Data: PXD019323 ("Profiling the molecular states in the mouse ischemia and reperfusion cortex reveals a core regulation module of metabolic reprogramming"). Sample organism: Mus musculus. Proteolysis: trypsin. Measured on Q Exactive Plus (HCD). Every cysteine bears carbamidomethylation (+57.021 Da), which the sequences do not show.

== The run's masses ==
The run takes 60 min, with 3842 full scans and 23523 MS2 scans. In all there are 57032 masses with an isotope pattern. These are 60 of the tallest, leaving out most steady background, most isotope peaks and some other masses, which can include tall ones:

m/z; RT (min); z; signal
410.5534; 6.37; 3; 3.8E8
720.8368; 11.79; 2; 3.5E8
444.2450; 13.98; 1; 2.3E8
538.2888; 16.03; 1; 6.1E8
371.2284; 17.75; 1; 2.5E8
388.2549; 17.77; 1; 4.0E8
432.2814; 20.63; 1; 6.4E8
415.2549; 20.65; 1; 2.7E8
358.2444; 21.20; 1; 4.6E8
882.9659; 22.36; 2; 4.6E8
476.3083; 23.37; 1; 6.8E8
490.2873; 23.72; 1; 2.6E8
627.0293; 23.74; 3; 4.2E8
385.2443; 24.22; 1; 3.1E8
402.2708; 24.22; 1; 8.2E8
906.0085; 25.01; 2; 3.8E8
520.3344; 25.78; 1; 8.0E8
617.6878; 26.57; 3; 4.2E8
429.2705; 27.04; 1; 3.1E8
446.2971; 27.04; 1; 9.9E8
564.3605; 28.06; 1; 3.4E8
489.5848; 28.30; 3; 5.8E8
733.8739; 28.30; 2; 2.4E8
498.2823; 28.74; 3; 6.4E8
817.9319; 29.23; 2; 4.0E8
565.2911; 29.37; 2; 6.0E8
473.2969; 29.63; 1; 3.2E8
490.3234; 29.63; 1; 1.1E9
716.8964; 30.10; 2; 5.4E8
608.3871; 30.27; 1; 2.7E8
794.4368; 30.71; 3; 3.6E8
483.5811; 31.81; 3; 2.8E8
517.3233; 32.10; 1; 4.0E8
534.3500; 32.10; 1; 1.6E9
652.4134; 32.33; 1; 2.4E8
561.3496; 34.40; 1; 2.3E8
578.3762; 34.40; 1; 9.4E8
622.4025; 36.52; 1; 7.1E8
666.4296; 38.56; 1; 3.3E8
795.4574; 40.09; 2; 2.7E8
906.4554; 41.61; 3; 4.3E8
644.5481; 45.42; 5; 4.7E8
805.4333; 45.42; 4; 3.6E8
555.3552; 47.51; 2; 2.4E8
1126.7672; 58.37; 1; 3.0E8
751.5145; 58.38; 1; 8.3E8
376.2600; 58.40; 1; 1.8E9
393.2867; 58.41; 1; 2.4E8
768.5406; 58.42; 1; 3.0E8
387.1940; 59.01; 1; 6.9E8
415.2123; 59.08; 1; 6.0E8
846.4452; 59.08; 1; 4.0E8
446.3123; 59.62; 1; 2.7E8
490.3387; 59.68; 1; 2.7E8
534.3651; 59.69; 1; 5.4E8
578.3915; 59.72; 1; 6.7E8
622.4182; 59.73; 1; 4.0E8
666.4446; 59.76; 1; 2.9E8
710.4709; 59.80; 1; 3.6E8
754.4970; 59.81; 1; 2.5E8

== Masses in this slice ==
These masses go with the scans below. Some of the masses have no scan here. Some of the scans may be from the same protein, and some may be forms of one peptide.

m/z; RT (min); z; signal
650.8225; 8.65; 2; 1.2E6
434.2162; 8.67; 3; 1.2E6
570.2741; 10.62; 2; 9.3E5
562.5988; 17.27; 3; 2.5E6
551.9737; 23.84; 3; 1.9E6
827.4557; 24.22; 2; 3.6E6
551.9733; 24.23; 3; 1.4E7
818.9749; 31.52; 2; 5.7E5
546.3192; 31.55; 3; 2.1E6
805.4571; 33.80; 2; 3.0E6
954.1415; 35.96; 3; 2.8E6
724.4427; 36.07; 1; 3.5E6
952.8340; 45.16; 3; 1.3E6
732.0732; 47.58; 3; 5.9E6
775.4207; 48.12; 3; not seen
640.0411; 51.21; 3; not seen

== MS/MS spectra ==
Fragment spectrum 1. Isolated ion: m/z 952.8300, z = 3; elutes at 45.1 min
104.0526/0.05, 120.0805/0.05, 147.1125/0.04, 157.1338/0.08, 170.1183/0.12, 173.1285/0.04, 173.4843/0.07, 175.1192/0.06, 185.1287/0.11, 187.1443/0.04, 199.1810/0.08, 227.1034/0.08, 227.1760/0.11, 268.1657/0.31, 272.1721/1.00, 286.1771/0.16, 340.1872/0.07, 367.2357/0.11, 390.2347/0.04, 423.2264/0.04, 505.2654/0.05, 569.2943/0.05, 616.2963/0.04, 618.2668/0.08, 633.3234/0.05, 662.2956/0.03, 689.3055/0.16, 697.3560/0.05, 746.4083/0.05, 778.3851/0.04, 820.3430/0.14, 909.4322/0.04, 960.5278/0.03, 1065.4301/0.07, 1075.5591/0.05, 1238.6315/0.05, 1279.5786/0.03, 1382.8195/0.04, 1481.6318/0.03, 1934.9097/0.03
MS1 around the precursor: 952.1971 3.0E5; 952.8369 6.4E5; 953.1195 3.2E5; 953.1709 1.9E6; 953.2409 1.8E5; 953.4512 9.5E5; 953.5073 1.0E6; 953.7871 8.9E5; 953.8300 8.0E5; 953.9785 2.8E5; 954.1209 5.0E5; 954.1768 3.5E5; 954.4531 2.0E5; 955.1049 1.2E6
Assignments: 147.1125 [y1]; 390.2347 [y4]; 505.2654 [y5]; 633.3234 [y6]; 746.4083 [y7]; 960.5278 [y8]; 1075.5591 [y9]; 1238.6315 [y10]; 227.1760 [b2]; 616.2963 [y6-NH3]; 199.1810 [a2]; 104.0526 [imm(M)]
Proposed sequence: LILPVGPAGGNQMLEQYDK[hydroxyisobutyryl]LQDGSVK (prob. 40%)

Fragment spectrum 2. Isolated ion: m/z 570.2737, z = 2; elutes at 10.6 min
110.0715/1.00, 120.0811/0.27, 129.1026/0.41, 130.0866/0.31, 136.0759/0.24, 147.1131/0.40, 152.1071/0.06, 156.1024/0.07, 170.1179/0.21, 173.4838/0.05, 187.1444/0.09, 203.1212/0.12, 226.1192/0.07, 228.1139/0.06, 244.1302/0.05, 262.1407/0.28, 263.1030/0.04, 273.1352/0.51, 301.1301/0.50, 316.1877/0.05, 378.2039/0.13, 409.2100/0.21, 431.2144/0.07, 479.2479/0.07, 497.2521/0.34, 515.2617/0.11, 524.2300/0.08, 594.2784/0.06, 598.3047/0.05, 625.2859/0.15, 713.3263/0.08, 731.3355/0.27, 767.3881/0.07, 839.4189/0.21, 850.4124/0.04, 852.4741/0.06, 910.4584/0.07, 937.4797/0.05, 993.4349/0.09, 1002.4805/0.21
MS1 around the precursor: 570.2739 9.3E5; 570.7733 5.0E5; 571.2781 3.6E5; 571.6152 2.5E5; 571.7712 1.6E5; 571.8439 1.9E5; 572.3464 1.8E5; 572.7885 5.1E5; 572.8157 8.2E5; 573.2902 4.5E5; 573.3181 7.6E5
Assignments: 147.1131 [y1]; 262.1407 [y2]; 409.2100 [y3]; 524.2300 [y4]; 625.2859 [y5]; 839.4189 [y6]; 1002.4805 [y7]; 301.1301 [b2]; 515.2617 [b3]; 731.3355 [b5]; 993.4349 [b7]; 129.1026 [y1-H2O]; 130.0866 [y1-NH3]; 244.1302 [y2-H2O]; 497.2521 [b3-H2O]; 598.3047 [b4-H2O]; 713.3263 [b5-H2O]; 273.1352 [a2]; 263.1030 [int. DF]; 316.1877 [int. K[hydroxyisobutyryl]T]; 378.2039 [int. YK[hydroxyisobutyryl]]; 431.2144 [int. K[hydroxyisobutyryl]TD]; 479.2479 [int. YK[hydroxyisobutyryl]T]; 594.2784 [int. YK[hydroxyisobutyryl]TD]; 110.0715 [imm(H)]; 120.0811 [imm(F)]; 136.0759 [imm(Y)]
Proposed sequence: HYK[hydroxyisobutyryl]TDFDK (prob. 90%)

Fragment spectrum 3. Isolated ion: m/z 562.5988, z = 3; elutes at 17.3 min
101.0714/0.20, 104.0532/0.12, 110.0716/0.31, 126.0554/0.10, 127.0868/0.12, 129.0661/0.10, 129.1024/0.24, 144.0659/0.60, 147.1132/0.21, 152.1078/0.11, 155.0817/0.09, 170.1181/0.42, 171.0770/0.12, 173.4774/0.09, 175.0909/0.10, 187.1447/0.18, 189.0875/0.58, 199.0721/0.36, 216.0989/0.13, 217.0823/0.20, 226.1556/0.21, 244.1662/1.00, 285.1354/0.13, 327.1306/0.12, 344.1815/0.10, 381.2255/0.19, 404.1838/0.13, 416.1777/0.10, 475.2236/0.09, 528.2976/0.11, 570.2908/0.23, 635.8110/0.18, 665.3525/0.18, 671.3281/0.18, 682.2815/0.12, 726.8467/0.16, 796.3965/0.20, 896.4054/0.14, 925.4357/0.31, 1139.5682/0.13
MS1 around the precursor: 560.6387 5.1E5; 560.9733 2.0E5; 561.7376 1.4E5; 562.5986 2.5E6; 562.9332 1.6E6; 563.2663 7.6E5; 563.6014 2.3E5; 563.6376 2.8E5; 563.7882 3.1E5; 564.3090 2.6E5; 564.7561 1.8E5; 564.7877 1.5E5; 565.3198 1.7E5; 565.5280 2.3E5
Assignments: 147.1132 [y1]; 244.1662 [y2]; 381.2255 [y3]; 528.2976 [y4]; 665.3525 [y5]; 796.3965 [y6]; 925.4357 [y7]; 1139.5682 [y8]; 570.2908 [y8++]; 635.8110 [y9++]; 671.3281 [y10++]; 217.0823 [b2]; 416.1777 [b4]; 129.1024 [y1-H2O]; 226.1556 [y2-H2O]; 726.8467 [y11-NH3++]; 199.0721 [b2-H2O]; 327.1306 [b3-H2O]; 189.0875 [a2]; 285.1354 [int. HF]; 344.1815 [int. K[hydroxyisobutyryl]E]; 475.2236 [int. MK[hydroxyisobutyryl]E]; 101.0714 [imm(Q)]; 104.0532 [imm(M)]; 110.0716 [imm(H)]
Proposed sequence: DTQAMK[hydroxyisobutyryl]EMHFHPK (prob. 90%)

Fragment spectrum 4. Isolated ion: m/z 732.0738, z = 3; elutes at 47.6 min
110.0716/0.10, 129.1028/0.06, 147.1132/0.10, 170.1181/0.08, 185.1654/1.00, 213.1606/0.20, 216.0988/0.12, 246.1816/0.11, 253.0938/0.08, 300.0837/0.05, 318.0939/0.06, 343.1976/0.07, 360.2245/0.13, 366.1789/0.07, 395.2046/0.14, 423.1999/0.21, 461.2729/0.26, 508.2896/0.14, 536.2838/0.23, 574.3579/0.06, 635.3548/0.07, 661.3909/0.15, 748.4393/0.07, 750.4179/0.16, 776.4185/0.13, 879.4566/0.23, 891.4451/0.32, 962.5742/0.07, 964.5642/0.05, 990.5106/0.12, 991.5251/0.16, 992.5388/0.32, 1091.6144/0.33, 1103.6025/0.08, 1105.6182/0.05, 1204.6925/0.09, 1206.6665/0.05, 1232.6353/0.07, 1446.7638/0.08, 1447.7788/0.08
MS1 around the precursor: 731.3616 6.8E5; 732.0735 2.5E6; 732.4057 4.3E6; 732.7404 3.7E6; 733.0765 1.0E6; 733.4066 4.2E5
Assignments: 147.1132 [y1]; 246.1816 [y2]; 360.2245 [y3]; 461.2729 [y4]; 574.3579 [y5]; 661.3909 [y6]; 776.4185 [y7]; 891.4451 [y8]; 990.5106 [y9]; 1103.6025 [y10]; 1232.6353 [y11]; 1446.7638 [y12]; 991.5251 [y17++]; 213.1606 [b2]; 635.3548 [b6]; 748.4393 [b7]; 962.5742 [b8]; 1091.6144 [b9]; 1204.6925 [b10]; 129.1028 [y1-H2O]; 343.1976 [y3-NH3]; 185.1654 [a2]; 216.0988 [int. TN]; 253.0938 [int. DH]; 300.0837 [int. DDS-H2O]; 318.0939 [int. DDS]; 366.1789 [int. IDH]; 423.1999 [int. GIDH]; 110.0716 [imm(H)]; 1447.7788 [y12 iso1]
Proposed sequence: VIGIDHIK[hydroxyisobutyryl]ELVDDSITNVK (prob. 90%)

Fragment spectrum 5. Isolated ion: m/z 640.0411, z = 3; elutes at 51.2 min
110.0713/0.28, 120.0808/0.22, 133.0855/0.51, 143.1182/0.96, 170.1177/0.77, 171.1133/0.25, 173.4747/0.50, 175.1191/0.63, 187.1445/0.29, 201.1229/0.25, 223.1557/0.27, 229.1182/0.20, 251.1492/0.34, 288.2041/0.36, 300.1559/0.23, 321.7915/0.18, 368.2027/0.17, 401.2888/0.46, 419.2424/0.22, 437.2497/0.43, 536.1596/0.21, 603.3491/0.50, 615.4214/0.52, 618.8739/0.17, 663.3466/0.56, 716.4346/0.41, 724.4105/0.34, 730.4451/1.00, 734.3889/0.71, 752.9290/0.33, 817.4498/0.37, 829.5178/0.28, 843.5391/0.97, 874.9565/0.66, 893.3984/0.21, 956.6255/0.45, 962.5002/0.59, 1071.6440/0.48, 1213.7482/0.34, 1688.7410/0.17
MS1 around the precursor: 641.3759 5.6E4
Assignments: 175.1191 [y1]; 288.2041 [y2]; 401.2888 [y3]; 615.4214 [y4]; 730.4451 [y5]; 843.5391 [y6]; 956.6255 [y7]; 1071.6440 [y8]; 251.1492 [b2]; 437.2497 [b4]; 663.3466 [b6]; 734.3889 [b7]; 962.5002 [b9]; 419.2424 [b4-H2O]; 223.1557 [a2]; 201.1229 [int. LD-CO]; 229.1182 [int. LD]; 300.1559 [int. ALD]; 110.0713 [imm(H)]
Proposed sequence: HLVSPEALDLLDK[hydroxyisobutyryl]LLR (prob. 90%)

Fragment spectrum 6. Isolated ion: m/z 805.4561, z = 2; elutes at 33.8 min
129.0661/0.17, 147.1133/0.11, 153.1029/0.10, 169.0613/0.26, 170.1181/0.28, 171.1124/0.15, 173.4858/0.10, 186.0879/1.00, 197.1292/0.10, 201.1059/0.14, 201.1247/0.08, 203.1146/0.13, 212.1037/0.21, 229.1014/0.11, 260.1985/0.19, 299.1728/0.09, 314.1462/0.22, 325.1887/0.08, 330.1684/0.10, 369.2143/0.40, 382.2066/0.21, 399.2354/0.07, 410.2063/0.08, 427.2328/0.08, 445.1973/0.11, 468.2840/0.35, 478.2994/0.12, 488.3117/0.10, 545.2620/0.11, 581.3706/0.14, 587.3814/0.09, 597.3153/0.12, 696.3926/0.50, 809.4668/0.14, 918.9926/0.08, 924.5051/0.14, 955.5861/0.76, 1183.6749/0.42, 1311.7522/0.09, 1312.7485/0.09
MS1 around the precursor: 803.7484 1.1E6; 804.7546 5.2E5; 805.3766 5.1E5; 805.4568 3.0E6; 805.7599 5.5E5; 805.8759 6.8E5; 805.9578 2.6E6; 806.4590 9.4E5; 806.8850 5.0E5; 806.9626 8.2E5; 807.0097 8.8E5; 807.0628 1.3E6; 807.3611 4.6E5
Assignments: 147.1133 [y1]; 260.1985 [y2]; 488.3117 [y4]; 587.3814 [y5]; 955.5861 [y8]; 478.2994 [y8++]; 1183.6749 [y10]; 1311.7522 [y12]; 186.0879 [b2]; 299.1728 [b3]; 427.2328 [b5]; 169.0613 [b2-NH3]; 410.2063 [b5-NH3]; 399.2354 [a5]; 129.0661 [int. GA]; 171.1124 [int. IG]; 201.1059 [int. PM-CO]; 229.1014 [int. PM]; 369.2143 [int. PGK[hydroxyisobutyryl]]; 468.2840 [int. PGK[hydroxyisobutyryl]V]; 581.3706 [int. PGK[hydroxyisobutyryl]VI]; 696.3926 [int. PGK[hydroxyisobutyryl]VID]; 1312.7485 [y12 iso1]
Proposed sequence: GQIGAPMPGK[hydroxyisobutyryl]VIDIK (prob. 90%)

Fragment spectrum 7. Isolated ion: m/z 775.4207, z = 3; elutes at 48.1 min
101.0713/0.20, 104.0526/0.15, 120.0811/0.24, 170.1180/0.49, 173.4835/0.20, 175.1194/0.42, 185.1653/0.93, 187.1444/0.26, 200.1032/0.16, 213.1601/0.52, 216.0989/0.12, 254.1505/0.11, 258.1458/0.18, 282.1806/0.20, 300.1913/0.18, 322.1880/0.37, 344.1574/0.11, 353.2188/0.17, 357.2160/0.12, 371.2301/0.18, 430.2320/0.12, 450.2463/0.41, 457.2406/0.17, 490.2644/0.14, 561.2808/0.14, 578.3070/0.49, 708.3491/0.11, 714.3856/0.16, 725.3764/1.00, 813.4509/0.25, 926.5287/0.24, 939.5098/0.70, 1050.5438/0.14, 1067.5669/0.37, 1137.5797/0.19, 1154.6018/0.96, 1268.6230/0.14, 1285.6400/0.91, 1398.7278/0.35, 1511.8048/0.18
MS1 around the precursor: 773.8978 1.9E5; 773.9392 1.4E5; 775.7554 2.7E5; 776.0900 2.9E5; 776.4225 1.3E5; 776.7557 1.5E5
Assignments: 175.1194 [y1]; 322.1880 [y2]; 450.2463 [y3]; 578.3070 [y4]; 725.3764 [y5]; 939.5098 [y6]; 1067.5669 [y7]; 1154.6018 [y8]; 1285.6400 [y9]; 1398.7278 [y10]; 1511.8048 [y11]; 213.1601 [b2]; 300.1913 [b3]; 371.2301 [b4]; 813.4509 [b9]; 926.5287 [b10]; 561.2808 [y4-NH3]; 708.3491 [y5-NH3]; 1050.5438 [y7-NH3]; 1137.5797 [y8-NH3]; 1268.6230 [y9-NH3]; 282.1806 [b3-H2O]; 353.2188 [b4-H2O]; 185.1653 [a2]; 200.1032 [int. AQ]; 216.0989 [int. SQ]; 258.1458 [int. SAV]; 344.1574 [int. GSAQ]; 430.2320 [int. SQK[hydroxyisobutyryl]]; 490.2644 [int. QK[hydroxyisobutyryl]F]; 101.0713 [imm(Q)]; 104.0526 [imm(M)]; 120.0811 [imm(F)]
Proposed sequence: VLSAVGSAQLLMSQK[hydroxyisobutyryl]FQQFR (prob. 90%)

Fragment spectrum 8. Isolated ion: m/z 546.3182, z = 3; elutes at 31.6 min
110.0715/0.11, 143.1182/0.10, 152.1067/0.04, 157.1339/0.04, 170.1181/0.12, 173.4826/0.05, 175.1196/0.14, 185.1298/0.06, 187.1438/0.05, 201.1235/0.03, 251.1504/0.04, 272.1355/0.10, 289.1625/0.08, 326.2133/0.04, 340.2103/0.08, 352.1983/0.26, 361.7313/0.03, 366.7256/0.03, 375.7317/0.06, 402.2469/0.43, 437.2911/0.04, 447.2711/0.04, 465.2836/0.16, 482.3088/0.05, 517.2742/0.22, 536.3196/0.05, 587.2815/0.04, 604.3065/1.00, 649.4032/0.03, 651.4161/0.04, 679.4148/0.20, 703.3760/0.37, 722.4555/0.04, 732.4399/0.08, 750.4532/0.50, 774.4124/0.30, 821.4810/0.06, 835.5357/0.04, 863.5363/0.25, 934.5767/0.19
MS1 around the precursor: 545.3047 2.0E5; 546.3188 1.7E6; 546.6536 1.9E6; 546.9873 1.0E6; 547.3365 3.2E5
Assignments: 175.1196 [y1]; 289.1625 [y2]; 402.2469 [y3]; 517.2742 [y4]; 604.3065 [y5]; 703.3760 [y6]; 774.4124 [y7]; 352.1983 [b3]; 465.2836 [b4]; 679.4148 [b5]; 340.2103 [b5++]; 750.4532 [b6]; 375.7317 [b6++]; 863.5363 [b7]; 934.5767 [b8]; 272.1355 [y2-NH3]; 587.2815 [y5-NH3]; 447.2711 [b4-H2O]; 732.4399 [b6-H2O]; 366.7256 [b6-H2O++]; 187.1438 [a2]; 437.2911 [a4]; 651.4161 [a5]; 722.4555 [a6]; 157.1339 [int. AL-CO]; 185.1298 [int. AL]; 251.1504 [int. LH]; 536.3196 [int. HIK[hydroxyisobutyryl]A]; 110.0715 [imm(H)]
Proposed sequence: TLHIK[hydroxyisobutyryl]ALAVSDLNR (prob. 90%)

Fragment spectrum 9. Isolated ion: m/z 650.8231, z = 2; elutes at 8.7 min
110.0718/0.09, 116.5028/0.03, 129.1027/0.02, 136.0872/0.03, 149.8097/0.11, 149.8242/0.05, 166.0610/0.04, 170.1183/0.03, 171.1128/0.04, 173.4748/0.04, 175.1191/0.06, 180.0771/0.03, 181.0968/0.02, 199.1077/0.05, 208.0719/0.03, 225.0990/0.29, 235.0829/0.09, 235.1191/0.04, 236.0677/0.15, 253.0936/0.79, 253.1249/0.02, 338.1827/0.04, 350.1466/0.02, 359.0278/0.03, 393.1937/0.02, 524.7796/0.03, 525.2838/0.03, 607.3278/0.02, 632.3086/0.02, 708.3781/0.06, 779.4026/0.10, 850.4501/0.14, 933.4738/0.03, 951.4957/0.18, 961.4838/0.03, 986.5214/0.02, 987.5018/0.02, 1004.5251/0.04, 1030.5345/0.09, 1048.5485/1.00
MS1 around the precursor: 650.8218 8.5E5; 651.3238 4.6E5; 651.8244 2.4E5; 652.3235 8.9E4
Assignments: 175.1191 [y1]; 393.1937 [y3]; 607.3278 [y4]; 708.3781 [y5]; 779.4026 [y6]; 850.4501 [y7]; 951.4957 [y8]; 1048.5485 [y9]; 524.7796 [y9++]; 253.0936 [b2]; 350.1466 [b3]; 933.4738 [y8-H2O]; 1030.5345 [y9-H2O]; 235.0829 [b2-H2O]; 225.0990 [a2]; 171.1128 [int. PT-CO]; 181.0968 [int. PT-H2O]; 199.1077 [int. PT]; 235.1191 [int. HP]; 110.0718 [imm(H)]; 525.2838 [y9++ iso1]
Proposed sequence: DHPTAATK[hydroxyisobutyryl]MSR (prob. 90%)

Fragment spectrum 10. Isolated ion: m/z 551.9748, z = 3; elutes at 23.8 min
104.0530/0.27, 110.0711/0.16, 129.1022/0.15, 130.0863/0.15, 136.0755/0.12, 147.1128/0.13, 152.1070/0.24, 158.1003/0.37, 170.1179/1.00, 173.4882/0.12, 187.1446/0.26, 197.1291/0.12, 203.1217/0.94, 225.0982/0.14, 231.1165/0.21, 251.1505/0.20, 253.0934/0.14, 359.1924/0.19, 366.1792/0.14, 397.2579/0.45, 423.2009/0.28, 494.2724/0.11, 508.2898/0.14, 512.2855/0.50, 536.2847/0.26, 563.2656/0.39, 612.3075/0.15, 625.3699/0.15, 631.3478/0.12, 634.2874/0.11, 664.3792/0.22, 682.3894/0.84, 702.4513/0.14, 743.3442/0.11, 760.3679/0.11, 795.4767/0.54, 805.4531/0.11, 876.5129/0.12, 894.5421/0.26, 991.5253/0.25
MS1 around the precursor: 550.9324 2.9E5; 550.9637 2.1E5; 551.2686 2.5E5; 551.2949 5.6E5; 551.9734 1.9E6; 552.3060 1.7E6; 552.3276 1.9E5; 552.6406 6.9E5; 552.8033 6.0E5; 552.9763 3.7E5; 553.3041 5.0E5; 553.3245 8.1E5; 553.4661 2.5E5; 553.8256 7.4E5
Assignments: 147.1128 [y1]; 397.2579 [y3]; 512.2855 [y4]; 625.3699 [y5]; 682.3894 [y6]; 795.4767 [y7]; 894.5421 [y8]; 508.2898 [y14+++]; 231.1165 [b2]; 760.3679 [b7]; 129.1022 [y1-H2O]; 130.0863 [y1-NH3]; 494.2724 [y4-H2O]; 664.3792 [y6-H2O]; 743.3442 [b7-NH3]; 203.1217 [a2]; 225.0982 [int. DH-CO]; 251.1505 [int. HI]; 253.0934 [int. DH]; 359.1924 [int. SGK[hydroxyisobutyryl]]; 366.1792 [int. IDH]; 423.2009 [int. GIDH]; 104.0530 [imm(M)]; 110.0711 [imm(H)]
Proposed sequence: MVGNSGK[hydroxyisobutyryl]VIGIDHIK (prob. 85%)

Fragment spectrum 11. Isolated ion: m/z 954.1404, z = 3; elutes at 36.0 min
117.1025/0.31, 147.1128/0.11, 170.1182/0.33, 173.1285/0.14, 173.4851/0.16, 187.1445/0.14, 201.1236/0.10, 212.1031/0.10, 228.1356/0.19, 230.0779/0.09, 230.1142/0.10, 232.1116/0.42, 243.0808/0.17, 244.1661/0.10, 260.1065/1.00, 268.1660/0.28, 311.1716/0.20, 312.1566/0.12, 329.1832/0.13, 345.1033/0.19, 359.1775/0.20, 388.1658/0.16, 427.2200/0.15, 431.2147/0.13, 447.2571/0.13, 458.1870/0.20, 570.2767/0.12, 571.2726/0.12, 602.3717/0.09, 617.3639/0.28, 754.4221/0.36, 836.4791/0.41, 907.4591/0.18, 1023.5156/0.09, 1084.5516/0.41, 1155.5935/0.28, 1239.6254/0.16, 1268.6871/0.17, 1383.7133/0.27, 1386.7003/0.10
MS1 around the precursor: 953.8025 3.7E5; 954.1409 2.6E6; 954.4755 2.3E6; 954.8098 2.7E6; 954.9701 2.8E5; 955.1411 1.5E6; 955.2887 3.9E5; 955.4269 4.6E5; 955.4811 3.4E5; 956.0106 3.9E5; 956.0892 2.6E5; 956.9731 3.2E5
Assignments: 147.1128 [y1]; 447.2571 [y4]; 617.3639 [y6]; 754.4221 [y7]; 1084.5516 [y10]; 1155.5935 [y11]; 1268.6871 [y12]; 1383.7133 [y13]; 260.1065 [b2]; 359.1775 [b3]; 570.2767 [b5-H2O]; 232.1116 [a2]; 173.1285 [int. TV-CO]; 201.1236 [int. TV]; 212.1031 [int. QT-H2O]; 228.1356 [int. VQ]; 230.1142 [int. QT]; 311.1716 [int. VQT-H2O]; 329.1832 [int. VQT]; 388.1658 [int. CVQ]; 431.2147 [int. TK[hydroxyisobutyryl]D]
Proposed sequence: VCVQTVESGAMTK[hydroxyisobutyryl]DLAGCIHGLSNVK (prob. 35%)

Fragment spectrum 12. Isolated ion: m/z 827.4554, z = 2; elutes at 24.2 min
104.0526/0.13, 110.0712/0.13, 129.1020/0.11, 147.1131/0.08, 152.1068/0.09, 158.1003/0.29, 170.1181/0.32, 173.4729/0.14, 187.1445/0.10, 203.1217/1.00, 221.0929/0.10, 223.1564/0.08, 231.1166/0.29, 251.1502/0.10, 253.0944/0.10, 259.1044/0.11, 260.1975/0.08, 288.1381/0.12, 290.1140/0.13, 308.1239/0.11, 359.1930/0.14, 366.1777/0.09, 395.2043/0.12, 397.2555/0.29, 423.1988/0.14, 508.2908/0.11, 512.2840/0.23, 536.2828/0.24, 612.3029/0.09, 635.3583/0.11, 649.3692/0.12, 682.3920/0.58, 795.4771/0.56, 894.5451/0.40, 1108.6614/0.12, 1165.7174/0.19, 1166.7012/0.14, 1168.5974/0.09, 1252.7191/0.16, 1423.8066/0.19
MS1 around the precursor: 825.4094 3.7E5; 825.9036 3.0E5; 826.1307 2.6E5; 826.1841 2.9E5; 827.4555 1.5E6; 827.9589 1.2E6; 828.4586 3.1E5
The same neutral mass as scan 10, in a different charge state and at about the same time. The peaks in common include that scan's b2, y1, y3, y4, y6, y7 and y8.
Assignments: 147.1131 [y1]; 260.1975 [y2]; 397.2555 [y3]; 512.2840 [y4]; 682.3920 [y6]; 795.4771 [y7]; 894.5451 [y8]; 1108.6614 [y9]; 1252.7191 [y11]; 1423.8066 [y13]; 231.1166 [b2]; 288.1381 [b3]; 129.1020 [y1-H2O]; 203.1217 [a2]; 223.1564 [int. HI-CO]; 251.1502 [int. HI]; 253.0944 [int. DH]; 259.1044 [int. GNS]; 359.1930 [int. SGK[hydroxyisobutyryl]]; 366.1777 [int. IDH]; 423.1988 [int. GIDH]; 104.0526 [imm(M)]; 110.0712 [imm(H)]
Proposed sequence: MVGNSGK[hydroxyisobutyryl]VIGIDHIK (prob. 90%)

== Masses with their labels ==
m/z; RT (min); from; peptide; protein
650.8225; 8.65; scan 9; DHPTAATK[hydroxyisobutyryl]MSR; Pc
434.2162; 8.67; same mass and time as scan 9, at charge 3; DHPTAATK[hydroxyisobutyryl]MSR; Pc
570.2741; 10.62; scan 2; HYK[hydroxyisobutyryl]TDFDK; Idh2
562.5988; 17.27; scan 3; DTQAMK[hydroxyisobutyryl]EMHFHPK; Pc
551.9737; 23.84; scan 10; MVGNSGK[hydroxyisobutyryl]VIGIDHIK; Pcmt1
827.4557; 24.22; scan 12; MVGNSGK[hydroxyisobutyryl]VIGIDHIK; Pcmt1
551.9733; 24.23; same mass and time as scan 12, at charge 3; MVGNSGK[hydroxyisobutyryl]VIGIDHIK; Pcmt1
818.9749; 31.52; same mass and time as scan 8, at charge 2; TLHIK[hydroxyisobutyryl]ALAVSDLNR; Pc
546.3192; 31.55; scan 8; TLHIK[hydroxyisobutyryl]ALAVSDLNR; Pc
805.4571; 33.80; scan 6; GQIGAPMPGK[hydroxyisobutyryl]VIDIK; Pc
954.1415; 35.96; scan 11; VCVQTVESGAMTK[hydroxyisobutyryl]DLAGCIHGLSNVK (only a guess); Idh2, if the peptide is right
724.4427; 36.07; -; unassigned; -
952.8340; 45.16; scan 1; LILPVGPAGGNQMLEQYDK[hydroxyisobutyryl]LQDGSVK (only a guess); Pcmt1, if the peptide is right
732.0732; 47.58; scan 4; VIGIDHIK[hydroxyisobutyryl]ELVDDSITNVK; Pcmt1
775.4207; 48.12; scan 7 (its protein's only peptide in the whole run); VLSAVGSAQLLMSQK[hydroxyisobutyryl]FQQFR; Dlgap4 (rests on one peptide)
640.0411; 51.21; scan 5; HLVSPEALDLLDK[hydroxyisobutyryl]LLR; Csnk2a2

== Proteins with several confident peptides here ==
- Scans 3, 6, 8 and 9: 4 peptides of Pyruvate carboxylase, mitochondrial (Pc, Q05920). These scans cover residues 435-445, 1057-1070, 1091-1103 and 1110-1124 of its 1178 residues.
- Scans 4, 10 and 12: 2 peptides of Protein-L-isoaspartate(D-aspartate) O-methyltransferase (Pcmt1, P23506). These scans cover residues 99-124 of its 227 residues. Scan 1 may belong here too.